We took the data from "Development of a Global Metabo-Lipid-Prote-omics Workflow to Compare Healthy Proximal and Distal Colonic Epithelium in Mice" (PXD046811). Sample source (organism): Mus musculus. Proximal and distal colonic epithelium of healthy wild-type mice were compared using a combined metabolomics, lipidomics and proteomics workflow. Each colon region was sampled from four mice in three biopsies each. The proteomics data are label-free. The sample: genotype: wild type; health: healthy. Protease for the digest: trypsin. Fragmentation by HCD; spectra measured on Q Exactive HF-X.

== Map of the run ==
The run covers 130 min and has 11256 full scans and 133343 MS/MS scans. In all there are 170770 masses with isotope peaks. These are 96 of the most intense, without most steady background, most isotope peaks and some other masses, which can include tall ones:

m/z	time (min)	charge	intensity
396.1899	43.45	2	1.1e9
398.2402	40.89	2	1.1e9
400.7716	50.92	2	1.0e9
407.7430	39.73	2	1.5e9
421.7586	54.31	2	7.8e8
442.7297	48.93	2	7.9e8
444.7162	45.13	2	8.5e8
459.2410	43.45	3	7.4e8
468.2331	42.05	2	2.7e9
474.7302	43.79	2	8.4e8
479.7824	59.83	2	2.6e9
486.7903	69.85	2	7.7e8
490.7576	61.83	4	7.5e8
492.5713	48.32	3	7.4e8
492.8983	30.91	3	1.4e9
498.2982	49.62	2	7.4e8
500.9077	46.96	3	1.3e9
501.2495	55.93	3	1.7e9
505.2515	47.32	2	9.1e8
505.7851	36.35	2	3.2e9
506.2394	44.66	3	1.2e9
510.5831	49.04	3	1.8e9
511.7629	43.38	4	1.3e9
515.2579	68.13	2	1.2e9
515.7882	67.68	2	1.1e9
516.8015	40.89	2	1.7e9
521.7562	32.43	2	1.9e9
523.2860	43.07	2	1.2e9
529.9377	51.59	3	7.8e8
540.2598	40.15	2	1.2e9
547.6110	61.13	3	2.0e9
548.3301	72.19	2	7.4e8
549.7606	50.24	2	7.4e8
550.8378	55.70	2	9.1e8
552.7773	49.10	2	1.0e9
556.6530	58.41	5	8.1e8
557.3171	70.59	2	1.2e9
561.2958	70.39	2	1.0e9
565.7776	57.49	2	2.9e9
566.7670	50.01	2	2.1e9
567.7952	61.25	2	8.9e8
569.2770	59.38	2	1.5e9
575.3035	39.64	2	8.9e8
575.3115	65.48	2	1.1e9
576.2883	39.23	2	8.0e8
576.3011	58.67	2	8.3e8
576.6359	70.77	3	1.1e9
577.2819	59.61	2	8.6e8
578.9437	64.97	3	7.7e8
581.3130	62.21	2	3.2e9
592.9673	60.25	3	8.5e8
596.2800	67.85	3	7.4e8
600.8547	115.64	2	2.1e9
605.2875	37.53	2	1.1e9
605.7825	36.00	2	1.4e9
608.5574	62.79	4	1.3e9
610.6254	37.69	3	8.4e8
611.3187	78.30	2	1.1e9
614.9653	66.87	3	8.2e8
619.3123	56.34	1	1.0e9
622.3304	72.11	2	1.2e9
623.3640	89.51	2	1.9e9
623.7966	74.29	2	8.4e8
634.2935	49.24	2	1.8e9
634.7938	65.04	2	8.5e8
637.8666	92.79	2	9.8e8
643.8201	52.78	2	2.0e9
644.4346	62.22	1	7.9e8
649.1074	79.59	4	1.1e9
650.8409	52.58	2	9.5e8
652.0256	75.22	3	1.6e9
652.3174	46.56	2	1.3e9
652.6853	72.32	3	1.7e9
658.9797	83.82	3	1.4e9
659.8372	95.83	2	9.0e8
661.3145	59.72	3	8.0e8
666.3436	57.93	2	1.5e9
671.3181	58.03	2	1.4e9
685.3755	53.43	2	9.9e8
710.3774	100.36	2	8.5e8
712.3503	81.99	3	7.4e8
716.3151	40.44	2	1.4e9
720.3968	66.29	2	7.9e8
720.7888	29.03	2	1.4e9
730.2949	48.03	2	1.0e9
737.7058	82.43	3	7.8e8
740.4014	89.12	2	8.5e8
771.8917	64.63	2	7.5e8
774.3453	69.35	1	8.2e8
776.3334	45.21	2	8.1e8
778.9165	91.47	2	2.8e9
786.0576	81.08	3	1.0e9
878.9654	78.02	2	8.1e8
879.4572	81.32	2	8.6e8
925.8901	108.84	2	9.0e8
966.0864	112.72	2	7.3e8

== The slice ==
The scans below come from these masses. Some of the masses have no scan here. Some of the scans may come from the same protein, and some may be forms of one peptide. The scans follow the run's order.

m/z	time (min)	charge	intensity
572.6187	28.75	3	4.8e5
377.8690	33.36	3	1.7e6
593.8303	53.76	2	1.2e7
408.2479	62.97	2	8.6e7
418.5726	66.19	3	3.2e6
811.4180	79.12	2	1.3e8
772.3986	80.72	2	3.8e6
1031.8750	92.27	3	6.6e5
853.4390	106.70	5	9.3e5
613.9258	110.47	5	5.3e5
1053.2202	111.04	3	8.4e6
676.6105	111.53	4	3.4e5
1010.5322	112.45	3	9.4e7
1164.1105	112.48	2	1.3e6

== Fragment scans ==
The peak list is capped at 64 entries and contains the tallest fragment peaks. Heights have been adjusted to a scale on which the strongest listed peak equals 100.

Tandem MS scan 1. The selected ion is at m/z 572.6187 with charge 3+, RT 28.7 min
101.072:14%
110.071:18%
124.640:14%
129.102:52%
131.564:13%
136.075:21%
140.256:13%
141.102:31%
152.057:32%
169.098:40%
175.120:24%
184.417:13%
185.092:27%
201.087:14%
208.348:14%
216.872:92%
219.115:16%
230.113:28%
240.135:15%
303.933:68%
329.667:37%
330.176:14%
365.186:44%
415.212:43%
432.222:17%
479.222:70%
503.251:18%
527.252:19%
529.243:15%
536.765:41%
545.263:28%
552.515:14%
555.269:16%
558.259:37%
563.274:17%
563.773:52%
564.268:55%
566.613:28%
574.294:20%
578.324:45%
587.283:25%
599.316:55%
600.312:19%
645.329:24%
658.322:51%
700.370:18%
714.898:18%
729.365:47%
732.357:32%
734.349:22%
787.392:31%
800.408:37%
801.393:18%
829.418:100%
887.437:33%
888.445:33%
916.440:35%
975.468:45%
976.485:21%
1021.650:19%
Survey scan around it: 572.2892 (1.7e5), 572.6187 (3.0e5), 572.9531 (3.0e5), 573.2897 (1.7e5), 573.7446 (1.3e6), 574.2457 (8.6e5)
Annotation: y1 +R = 175.120; y4 +AGE = 432.222; y5 +A = 503.251; y6 +A = 574.294; y7 +A = 645.329; y8 +S = 732.357; y9 +P = 829.418; y9^2 = 415.212; y10 +S = 916.440; b7 = 587.283; b8 +A = 658.322; b8^2 = 329.667; b9 +A = 729.365; b9^2 = 365.186; b10 +A = 800.408; b11 +S = 887.437; b13-H2O^2 = 527.252; b14-NH3^2 = 563.274; precursor-H2O^3 = 566.613; int. AAS = 230.113
ID: RASGSAGAAASPSAAAAGER [99%]
From: Stromal interaction molecule 2 (Stim2, P83093)
Probable co-eluting peptide: APSTSTPEPTR/2 at m/z 572.29, with b2 = 169.098; y5 = 599.316; y7 = 787.392; y8 = 888.445; y9 = 975.468

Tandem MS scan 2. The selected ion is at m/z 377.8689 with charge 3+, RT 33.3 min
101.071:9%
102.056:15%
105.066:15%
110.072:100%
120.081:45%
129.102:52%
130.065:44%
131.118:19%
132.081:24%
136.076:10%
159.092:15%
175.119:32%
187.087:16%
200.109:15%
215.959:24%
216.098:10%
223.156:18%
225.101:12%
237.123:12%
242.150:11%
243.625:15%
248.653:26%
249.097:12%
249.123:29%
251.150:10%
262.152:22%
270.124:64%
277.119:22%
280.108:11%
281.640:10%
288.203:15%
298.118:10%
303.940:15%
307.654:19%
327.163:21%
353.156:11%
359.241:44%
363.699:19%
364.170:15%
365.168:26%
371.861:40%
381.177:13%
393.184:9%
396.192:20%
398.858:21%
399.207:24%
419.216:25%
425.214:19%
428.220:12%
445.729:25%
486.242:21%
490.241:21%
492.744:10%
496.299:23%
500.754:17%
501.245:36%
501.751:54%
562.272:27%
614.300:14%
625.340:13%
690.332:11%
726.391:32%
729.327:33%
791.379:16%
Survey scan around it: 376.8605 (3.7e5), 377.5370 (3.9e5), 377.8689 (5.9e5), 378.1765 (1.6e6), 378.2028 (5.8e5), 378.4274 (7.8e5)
Annotation: y1 +R = 175.119; y3 +SY = 425.214; y4 +H = 562.272; y4^2 = 281.640; y5 +Q = 690.332; y6 +T = 791.379; y6^2 = 396.192; y7^2 +V = 445.729; b2 +LQ = 242.150; y8-H2O^2 = 500.754; y8-NH3^2 = 501.245; precursor-H2O^3 = 371.861; int. QHS = 353.156; Q immonium = 101.071; H immonium = 110.072; Y immonium = 136.076
ID: LQVTQHSYR [99%]
From: Phosphatidylinositol 4,5-bisphosphate 5-phosphatase A (Inpp5j, P59644)

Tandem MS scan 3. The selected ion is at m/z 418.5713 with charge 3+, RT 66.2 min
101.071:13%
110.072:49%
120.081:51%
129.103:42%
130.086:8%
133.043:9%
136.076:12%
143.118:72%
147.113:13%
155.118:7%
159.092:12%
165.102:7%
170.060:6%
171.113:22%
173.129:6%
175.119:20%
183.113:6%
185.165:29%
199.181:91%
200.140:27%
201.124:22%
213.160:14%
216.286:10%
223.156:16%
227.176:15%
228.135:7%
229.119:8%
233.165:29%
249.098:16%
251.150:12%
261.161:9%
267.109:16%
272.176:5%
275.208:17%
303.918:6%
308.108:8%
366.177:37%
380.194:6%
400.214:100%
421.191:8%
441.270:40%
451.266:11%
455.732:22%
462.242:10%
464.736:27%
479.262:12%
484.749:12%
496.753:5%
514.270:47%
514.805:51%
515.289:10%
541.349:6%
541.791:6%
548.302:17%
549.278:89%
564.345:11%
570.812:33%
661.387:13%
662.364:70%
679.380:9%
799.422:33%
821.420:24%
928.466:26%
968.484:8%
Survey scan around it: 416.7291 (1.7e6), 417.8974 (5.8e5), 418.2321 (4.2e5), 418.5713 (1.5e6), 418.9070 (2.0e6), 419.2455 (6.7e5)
Annotation: y1 +R = 175.119; y3 +TW = 462.242; y4 +S = 549.278; y5 +I = 662.364; y6 +H = 799.422; y6^2 = 400.214; y7 +E = 928.466; y7^2 = 464.736; y8^2 +V = 514.270; y9^2 +I = 570.812; b2 +II = 227.176; y7-H2O^2 = 455.732; a2 = 199.181; int. IS-CO = 173.129; int. IS-H2O = 183.113; int. IV-CO = 185.165; int. IS = 201.124; int. IV = 213.160; int. HI-CO = 223.156; int. VE = 229.119; int. EH-H2O = 249.098; int. HI = 251.150; int. EH = 267.109; int. VEH = 366.177; int. EHI = 380.194; int. IVEH = 479.262; H immonium = 110.072; W immonium = 159.092
ID: IIVEHISTWR [99%]
From: COMM domain-containing protein 9 (Commd9, Q8K2Q0)
Probable co-eluting peptide: AVIFC(+57.02)LSADKK/3 at m/z 417.90, with y1 = 147.113; b2 = 171.113; y2 = 275.208; y5 = 548.302; y6 = 661.387; y7 = 821.420; y8 = 968.484

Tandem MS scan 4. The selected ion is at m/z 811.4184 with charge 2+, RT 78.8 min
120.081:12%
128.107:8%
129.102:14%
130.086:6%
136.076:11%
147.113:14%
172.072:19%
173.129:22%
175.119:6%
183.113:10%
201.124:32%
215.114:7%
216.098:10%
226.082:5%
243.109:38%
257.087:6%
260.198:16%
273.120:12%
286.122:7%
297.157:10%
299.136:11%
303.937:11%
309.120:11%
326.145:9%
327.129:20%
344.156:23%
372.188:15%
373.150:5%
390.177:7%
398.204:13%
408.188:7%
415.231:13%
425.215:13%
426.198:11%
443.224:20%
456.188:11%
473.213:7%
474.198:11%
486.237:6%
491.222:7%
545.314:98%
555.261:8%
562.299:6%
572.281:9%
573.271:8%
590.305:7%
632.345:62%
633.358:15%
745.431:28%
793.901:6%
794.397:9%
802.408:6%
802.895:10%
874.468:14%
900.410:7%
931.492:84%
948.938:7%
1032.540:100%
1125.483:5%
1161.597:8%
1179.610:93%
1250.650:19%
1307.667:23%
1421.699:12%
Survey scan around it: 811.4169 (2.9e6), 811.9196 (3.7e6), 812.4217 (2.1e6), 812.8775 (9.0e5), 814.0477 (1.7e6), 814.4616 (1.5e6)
Annotation: y1 +K = 147.113; y2 +I = 260.198; y5 +PGM = 545.314; y6 +S = 632.345; y7 +I = 745.431; y8 +E = 874.468; y9 +G = 931.492; y10 +T = 1032.540; y11 +F = 1179.610; y12 +A = 1250.650; y13 +G = 1307.667; y14 +N = 1421.699; b2 +VT = 201.124; b4 +NG = 372.188; b5 +A = 443.224; y1-H2O = 129.102; y1-NH3 = 130.086; y11-H2O = 1161.597; b2-H2O = 183.113; b3-H2O = 297.157; b5-H2O = 425.215; b5-NH3 = 426.198; b6-H2O = 572.281; b6-NH3 = 573.271; a2 = 173.129; a5 = 415.231; precursor-H2O^2 = 802.408; precursor-NH3^2 = 802.895; int. NG = 172.072; int. TN = 216.098; int. NGA = 243.109; int. TNG = 273.120; int. PGM = 286.122; int. TNGA = 344.156; int. NGAF = 390.177; F immonium = 120.081
ID: VTNGAFTGEISPGMIK [99%]
From: Triosephosphate isomerase (Tpi1, P17751)

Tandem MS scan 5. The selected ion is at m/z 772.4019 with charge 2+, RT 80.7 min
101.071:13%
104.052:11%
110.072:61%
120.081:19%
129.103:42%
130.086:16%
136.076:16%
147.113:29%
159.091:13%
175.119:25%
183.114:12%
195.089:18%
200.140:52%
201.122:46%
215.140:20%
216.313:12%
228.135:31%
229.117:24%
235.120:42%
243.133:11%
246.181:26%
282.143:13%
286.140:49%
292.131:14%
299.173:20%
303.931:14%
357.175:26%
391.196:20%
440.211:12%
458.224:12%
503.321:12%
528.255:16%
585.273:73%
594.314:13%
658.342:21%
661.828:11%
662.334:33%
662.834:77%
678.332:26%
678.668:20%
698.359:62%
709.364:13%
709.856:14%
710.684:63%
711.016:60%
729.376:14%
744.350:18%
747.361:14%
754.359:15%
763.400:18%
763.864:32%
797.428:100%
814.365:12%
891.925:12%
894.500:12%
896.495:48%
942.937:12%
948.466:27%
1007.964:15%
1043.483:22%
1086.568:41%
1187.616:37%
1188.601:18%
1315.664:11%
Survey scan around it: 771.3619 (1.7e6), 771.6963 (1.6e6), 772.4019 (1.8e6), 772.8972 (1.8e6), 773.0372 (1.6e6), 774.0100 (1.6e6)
Annotation: y1 +R = 175.119; y3 +SE = 391.196; y4 +H = 528.255; y5 +G = 585.273; y6 +L = 698.359; y7 +V = 797.428; y8 +V = 896.495; y9 +W(+3.99) = 1086.568; y10 +T = 1187.616; y10^2 = 594.314; y12 +GA = 1315.664; y12^2 = 658.342; b2 +DL = 229.117; b3 +G = 286.140; b4 +A = 357.175; b5 +T = 458.224; b7 +W(+3.99)V = 747.361; b5-H2O = 440.211; a2 = 201.122; precursor-H2O^2 = 763.400; int. GH = 195.089; int. TW(+3.99) = 292.131; H immonium = 110.072; W immonium = 159.091
ID: DLGATW(+3.99)VVLGHSER [90%]
From: Triosephosphate isomerase (Tpi1, P17751)

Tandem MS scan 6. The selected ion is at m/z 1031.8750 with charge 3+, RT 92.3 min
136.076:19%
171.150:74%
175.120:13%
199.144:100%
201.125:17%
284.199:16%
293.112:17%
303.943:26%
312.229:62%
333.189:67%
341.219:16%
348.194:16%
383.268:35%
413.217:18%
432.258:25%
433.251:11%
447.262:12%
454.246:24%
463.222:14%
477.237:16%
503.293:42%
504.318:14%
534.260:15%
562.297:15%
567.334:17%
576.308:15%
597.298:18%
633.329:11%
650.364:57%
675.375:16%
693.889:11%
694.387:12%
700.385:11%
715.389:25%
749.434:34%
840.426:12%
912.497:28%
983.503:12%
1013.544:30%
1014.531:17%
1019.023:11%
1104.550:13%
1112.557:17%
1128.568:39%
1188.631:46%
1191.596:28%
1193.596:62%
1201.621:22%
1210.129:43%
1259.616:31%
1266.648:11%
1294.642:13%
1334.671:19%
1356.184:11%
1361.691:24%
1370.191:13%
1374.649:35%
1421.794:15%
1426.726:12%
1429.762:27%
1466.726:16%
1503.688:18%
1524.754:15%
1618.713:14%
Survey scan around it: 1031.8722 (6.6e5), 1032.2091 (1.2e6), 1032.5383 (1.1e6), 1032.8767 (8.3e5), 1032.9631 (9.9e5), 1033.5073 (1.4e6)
Annotation: y3 +HEK = 413.217; y7 = 840.426; y10 +PQQ = 1193.596; y10^2 = 597.298; y11 +T = 1294.642; y13 +TA = 1466.726; y18^2 = 983.503; y19^2 +A = 1019.023; y22^2 +PVW = 1210.129; y24^2 +YE = 1356.184; b2 +VV = 199.144; b3 +L = 312.229; b4 +A = 383.268; b6 +YE = 675.375; y22-NH3^2 = 1201.621; a2 = 171.150; int. VLA = 284.199; int. LAY = 348.194; int. VLAY = 447.262; int. PVWA = 454.246; int. LAYE = 477.237; int. PVWAI = 567.334; Y immonium = 136.076
ID: VVLAYEPVWAIGTGK(+43.01)TATPQQAQEVHEK [35%]
From: Triosephosphate isomerase (Tpi1, P17751), if the peptide is right

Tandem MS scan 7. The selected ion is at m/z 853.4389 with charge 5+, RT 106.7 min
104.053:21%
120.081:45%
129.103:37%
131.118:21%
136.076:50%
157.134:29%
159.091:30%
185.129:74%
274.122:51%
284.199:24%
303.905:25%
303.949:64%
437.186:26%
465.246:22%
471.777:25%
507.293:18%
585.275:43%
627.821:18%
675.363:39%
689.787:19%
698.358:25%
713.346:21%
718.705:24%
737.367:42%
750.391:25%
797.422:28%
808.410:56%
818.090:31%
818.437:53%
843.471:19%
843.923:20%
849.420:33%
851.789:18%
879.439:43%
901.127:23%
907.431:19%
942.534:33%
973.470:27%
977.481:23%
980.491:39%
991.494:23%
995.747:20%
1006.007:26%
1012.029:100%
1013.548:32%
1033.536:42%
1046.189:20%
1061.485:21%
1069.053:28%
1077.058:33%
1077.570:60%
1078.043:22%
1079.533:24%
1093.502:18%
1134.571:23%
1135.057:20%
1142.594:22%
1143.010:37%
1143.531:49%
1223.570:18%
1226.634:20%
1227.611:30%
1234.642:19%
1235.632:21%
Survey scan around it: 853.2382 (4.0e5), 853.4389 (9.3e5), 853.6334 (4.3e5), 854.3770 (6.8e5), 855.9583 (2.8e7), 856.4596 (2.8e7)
Annotation: y5 = 585.275; y6 +L = 698.358; y7 +V = 797.422; y11^2 = 627.821; y19^2 = 1033.536; y20^2 +S = 1077.058; y23^2 +GEI = 1226.634; y23^3 = 818.090; y24^3 +T = 851.789; b2 +IA = 185.129; b3 +V = 284.199; b9-H2O = 973.470; b14-NH3^2 = 737.367; a2 = 157.134; precursor-H2O^5 = 849.420; M immonium = 104.053; F immonium = 120.081; Y immonium = 136.076; W immonium = 159.091
ID: IAVAAQNC(+57.02)YKVTNGAFTGEISPGMIKDLGATWVVLGHSER isolated at M+2 [65%]; alternatively IAVAAQNC(+57.02)YKVTN(+0.98)GAFTGEISPGMIKDLGATWVVLGHSER isolated at M+1 [20%]
Deamidation and a 13C precursor both add about 1 Da.
From: Triosephosphate isomerase (Tpi1, P17751)

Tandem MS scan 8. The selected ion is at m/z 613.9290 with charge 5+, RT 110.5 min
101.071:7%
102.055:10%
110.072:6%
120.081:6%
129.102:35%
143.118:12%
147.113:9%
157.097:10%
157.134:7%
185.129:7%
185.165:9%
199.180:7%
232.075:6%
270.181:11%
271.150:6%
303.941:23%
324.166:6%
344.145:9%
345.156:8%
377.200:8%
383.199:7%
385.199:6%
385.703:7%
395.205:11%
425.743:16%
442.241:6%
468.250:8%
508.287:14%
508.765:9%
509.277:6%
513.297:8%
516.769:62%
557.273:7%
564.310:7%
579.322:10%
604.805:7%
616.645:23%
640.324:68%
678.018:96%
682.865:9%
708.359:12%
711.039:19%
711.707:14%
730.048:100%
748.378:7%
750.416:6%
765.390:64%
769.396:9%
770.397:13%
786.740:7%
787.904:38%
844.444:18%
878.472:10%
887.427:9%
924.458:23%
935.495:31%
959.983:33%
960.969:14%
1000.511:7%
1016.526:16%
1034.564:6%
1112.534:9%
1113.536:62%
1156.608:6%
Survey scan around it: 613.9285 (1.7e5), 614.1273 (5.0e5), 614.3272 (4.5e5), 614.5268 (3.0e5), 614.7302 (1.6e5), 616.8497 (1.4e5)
Annotation: y1 +K = 147.113; y3 +TE = 377.200; y9^2 = 516.769; y14^2 = 787.904; y15^2 +I = 844.444; y16^2 +C(+57.02) = 924.458; y16^3 = 616.645; y17^2 +A = 959.983; y17^3 = 640.324; y18^2 +I = 1016.526; y18^3 = 678.018; y19^3 +V = 711.039; y20^3 +G = 730.048; y22^3 +GL = 786.740; b3 +VSH = 324.166; b4 +A = 395.205; b5 +L = 508.287; b6 +A = 579.322; b7 +E = 708.359; b8 +G = 765.390; b8^2 = 383.199; b9 +L = 878.472; b10 +G = 935.495; b10^2 = 468.250; b11 +V = 1034.564; y1-H2O = 129.102; int. GV = 157.097; int. AL-CO = 157.134; int. AL = 185.129; int. AC(+57.02) = 232.075; int. LGV = 270.181; int. IAC(+57.02) = 345.156; E immonium = 102.055; H immonium = 110.072
ID: VSHALAEGLGVIAC(+57.02)IGEKLDEREAGITEK [90%]
From: Triosephosphate isomerase (Tpi1, P17751)

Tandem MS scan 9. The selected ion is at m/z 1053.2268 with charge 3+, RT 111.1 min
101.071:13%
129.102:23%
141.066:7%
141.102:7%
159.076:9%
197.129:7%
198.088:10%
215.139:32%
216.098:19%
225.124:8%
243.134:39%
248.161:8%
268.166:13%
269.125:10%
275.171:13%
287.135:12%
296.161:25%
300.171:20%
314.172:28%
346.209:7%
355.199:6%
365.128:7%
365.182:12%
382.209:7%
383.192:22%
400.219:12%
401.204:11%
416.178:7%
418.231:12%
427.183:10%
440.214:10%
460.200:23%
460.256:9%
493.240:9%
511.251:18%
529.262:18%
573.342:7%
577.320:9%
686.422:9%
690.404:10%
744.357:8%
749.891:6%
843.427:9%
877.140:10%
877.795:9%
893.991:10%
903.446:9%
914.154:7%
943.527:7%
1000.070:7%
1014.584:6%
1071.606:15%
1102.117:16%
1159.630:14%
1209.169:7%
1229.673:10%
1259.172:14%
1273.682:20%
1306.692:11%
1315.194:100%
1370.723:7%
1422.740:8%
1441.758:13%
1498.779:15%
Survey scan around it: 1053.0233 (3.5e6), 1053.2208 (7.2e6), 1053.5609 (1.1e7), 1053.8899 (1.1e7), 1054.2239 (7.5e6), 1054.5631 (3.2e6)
Annotation: y2 +KQ = 275.171; y3 +A = 346.209; y4 +N = 460.256; y5 +I = 573.342; y6 +I = 686.422; y11 = 1273.682; y17^2 = 893.991; y18^2 +V = 943.527; y19^2 +L = 1000.070; y21^2 +GF = 1102.117; y22^2 +D = 1159.630; y23^2 +V = 1209.169; y25^2 +PD = 1315.194; y27^2 +SQ = 1422.740; b2 +EL = 243.134; b3 +A = 314.172; b4 +S = 401.204; b5 +Q = 529.262; y25-NH3^2 = 1306.692; y26-NH3^2 = 1370.723; b2-H2O = 225.124; b3-H2O = 296.161; b4-H2O = 383.192; b5-H2O = 511.251; a2 = 215.139; int. AS-H2O = 141.066; int. AS = 159.076; int. SQ-H2O = 198.088; int. SQ = 216.098; int. ASQ-H2O = 269.125; int. ASQ = 287.135; int. KPE = 355.199; int. LASQ = 400.219; int. PDVD = 427.183; int. QPDV = 440.214; Q immonium = 101.071
ID: ELASQPDVDGFLVGGASLKPEFVDIINAKQ [90%]
From: Triosephosphate isomerase (Tpi1, P17751)
Probable co-eluting peptide: IWC(+57.02)FGPDGTGPNILTDITK/2 at m/z 1053.02, with y2 = 248.161; b2 = 300.171; b3 = 460.200; y5 = 577.320; y6 = 690.404; y9 = 1014.584; y10 = 1071.606; y12 = 1229.673; y14 = 1441.758; y15 = 1498.779

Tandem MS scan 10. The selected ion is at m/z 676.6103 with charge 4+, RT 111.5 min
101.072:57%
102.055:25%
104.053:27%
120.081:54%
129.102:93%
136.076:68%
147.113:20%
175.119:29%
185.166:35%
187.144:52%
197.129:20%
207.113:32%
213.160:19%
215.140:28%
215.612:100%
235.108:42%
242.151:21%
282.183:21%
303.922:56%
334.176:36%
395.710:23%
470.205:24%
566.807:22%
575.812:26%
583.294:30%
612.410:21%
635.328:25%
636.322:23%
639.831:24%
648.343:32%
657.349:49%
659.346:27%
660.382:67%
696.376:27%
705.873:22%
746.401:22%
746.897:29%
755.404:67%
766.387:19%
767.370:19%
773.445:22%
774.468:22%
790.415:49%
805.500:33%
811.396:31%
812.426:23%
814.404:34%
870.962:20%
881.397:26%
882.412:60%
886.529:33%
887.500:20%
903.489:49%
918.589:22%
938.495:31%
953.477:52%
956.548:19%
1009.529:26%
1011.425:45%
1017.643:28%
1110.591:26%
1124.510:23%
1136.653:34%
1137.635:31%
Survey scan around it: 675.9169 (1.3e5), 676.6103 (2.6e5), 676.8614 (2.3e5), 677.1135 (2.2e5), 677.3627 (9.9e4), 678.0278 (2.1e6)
Annotation: y1 +K = 147.113; y3 +C(+57.02)Y = 470.205; y4 +L = 583.294; y5 +I = 696.376; y6 +D = 811.396; y8 +AA = 953.477; b7 = 766.387; b11^2 = 575.812; b12^2 +Y = 657.349; b13^2 +P = 705.873; b14^2 +V = 755.404; y1-H2O = 129.102; b2-H2O^2 = 120.081; b11-H2O^2 = 566.807; b12-H2O^2 = 648.343; b14-H2O^2 = 746.401; b14-NH3^2 = 746.897; b18-NH3^2 = 938.495; a1 = 101.072; Y immonium = 136.076
ID: QKHDGTVGLLTYPVLQAADILC(+57.02)YK [90%]
From: Tryptophan--tRNA ligase, mitochondrial (Wars2, Q9CYK1)
Probable co-eluting peptide: IKADYAQLLEDMQNAFR/3 at m/z 676.01, with y1 = 175.119; y5 = 635.328; b7 = 790.415; y7 = 881.397; b8 = 903.489

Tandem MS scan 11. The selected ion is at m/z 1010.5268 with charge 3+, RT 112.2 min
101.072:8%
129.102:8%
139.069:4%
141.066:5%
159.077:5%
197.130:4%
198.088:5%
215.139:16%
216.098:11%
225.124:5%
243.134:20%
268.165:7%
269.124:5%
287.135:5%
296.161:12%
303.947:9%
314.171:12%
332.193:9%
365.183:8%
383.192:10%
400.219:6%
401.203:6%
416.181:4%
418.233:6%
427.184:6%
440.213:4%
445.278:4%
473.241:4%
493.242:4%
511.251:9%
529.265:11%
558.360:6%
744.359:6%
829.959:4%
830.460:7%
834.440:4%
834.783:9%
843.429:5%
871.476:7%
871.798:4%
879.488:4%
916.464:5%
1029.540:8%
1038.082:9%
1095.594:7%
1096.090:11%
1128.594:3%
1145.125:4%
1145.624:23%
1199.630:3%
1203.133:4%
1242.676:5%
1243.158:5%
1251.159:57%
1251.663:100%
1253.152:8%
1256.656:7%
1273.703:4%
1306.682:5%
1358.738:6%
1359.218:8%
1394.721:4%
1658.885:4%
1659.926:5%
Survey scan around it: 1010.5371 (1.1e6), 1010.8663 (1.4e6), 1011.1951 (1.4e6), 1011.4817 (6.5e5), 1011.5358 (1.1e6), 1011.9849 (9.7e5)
Relative to scan 9, this peptide measures about 128.10 Da lighter. Recurring here: scan 9's b2, b3, b4 and b5. Moved by the same mass, divided by the ion's charge: that scan's y17^2 to 829.959 (y16^2 here), y18^2 to 879.488 (y17^2 here), y21^2 to 1038.082 (y20^2 here), y22^2 to 1095.594 (y21^2 here), y23^2 to 1145.125 (y22^2 here).
Annotation: y3 +NAK = 332.193; y4 +I = 445.278; y5 +I = 558.360; y10 = 1145.624; y11 +K = 1273.703; y16 = 1658.885; y16^2 = 829.959; y17^2 +V = 879.488; y20^2 +GFL = 1038.082; y21^2 +D = 1095.594; y22^2 +V = 1145.125; y24^2 +PD = 1251.159; b2 +EL = 243.134; b3 +A = 314.171; b4 +S = 401.203; b5 +Q = 529.265; y1-H2O = 129.102; y10-NH3 = 1128.594; y25-NH3^2 = 1306.682; b2-H2O = 225.124; b3-H2O = 296.161; b4-H2O = 383.192; b5-H2O = 511.251; a2 = 215.139; int. AS-H2O = 141.066; int. AS = 159.077; int. SQ-H2O = 198.088; int. SQ = 216.098; int. ASQ-H2O = 269.124; int. ASQ = 287.135; int. LASQ = 400.219; int. PDVD = 427.184; int. QPDV = 440.213; int. PEFV = 473.241; Q immonium = 101.072; y16^2 13C = 830.460; y21^2 13C = 1096.090; y24^2 13C = 1251.663
ID: ELASQPDVDGFLVGGASLKPEFVDIINAK [90%]
From: Triosephosphate isomerase (Tpi1, P17751)

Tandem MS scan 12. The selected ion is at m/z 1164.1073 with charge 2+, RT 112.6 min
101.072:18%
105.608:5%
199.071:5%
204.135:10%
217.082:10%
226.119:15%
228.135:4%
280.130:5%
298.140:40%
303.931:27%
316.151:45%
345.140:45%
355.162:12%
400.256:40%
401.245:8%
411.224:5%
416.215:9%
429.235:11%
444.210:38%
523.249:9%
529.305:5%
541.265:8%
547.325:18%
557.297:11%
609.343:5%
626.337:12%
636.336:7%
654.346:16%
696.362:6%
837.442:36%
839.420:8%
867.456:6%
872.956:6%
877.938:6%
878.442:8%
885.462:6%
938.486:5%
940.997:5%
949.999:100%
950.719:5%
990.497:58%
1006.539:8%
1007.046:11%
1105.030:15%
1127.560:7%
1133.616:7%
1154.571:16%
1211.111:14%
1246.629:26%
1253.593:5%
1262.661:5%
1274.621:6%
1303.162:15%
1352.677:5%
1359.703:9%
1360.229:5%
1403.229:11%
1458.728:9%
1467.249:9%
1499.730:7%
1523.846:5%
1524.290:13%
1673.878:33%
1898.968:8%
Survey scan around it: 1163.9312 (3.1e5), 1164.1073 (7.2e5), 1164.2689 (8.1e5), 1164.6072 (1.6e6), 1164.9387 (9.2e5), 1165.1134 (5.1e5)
Annotation: y2 +GK = 204.135; y4 +PV = 400.256; y5 +F = 547.325; y11 = 1133.616; y12 +E = 1262.661; y17 = 1673.878; y17^2 = 837.442; y18^2 +A = 872.956; y20^2 +PG = 949.999; y21^2 +L = 1006.539; b2 +ES = 217.082; b3 +V = 316.151; b4 +L = 429.235; b7 +PGA = 654.346; y20-H2O^2 = 940.997; b2-H2O = 199.071; b3-H2O = 298.140; b4-H2O = 411.224; b7-H2O = 636.336; int. PGA = 226.119; int. PGSGLE = 541.265; y21^2 13C = 1007.046
ID: ESVLPGAPGSGLESSLAEVFPVGK [90%]
From: Fructose-2,6-bisphosphatase TIGAR (Tigar, Q8BZA9)

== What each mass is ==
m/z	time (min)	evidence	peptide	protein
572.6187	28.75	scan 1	RASGSAGAAASPSAAAAGER	Stim2
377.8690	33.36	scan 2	LQVTQHSYR	Inpp5j
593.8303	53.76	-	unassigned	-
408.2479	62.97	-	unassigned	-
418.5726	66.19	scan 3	IIVEHISTWR	Commd9
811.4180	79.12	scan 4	VTNGAFTGEISPGMIK	Tpi1
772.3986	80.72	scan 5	DLGATW(+3.99)VVLGHSER	Tpi1
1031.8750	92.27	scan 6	VVLAYEPVWAIGTGK(+43.01)TATPQQAQEVHEK (only a guess)	Tpi1, if the peptide is right
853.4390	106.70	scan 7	IAVAAQNC(+57.02)YKVTNGAFTGEISPGMIKDLGATWVVLGHSER isolated at M+2 (uncertain)	Tpi1
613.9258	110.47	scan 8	VSHALAEGLGVIAC(+57.02)IGEKLDEREAGITEK	Tpi1
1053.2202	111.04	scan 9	ELASQPDVDGFLVGGASLKPEFVDIINAKQ	Tpi1
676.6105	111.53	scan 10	QKHDGTVGLLTYPVLQAADILC(+57.02)YK	Wars2
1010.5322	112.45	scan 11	ELASQPDVDGFLVGGASLKPEFVDIINAK	Tpi1
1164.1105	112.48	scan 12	ESVLPGAPGSGLESSLAEVFPVGK	Tigar

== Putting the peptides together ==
- Scans 4, 5, 7, 8, 9 and 11: 6 peptides of Triosephosphate isomerase (Tpi1, P17751). These scans cover residues 60-99, 114-142 and 220-249 of its 249 residues. Scan 6 may belong here too.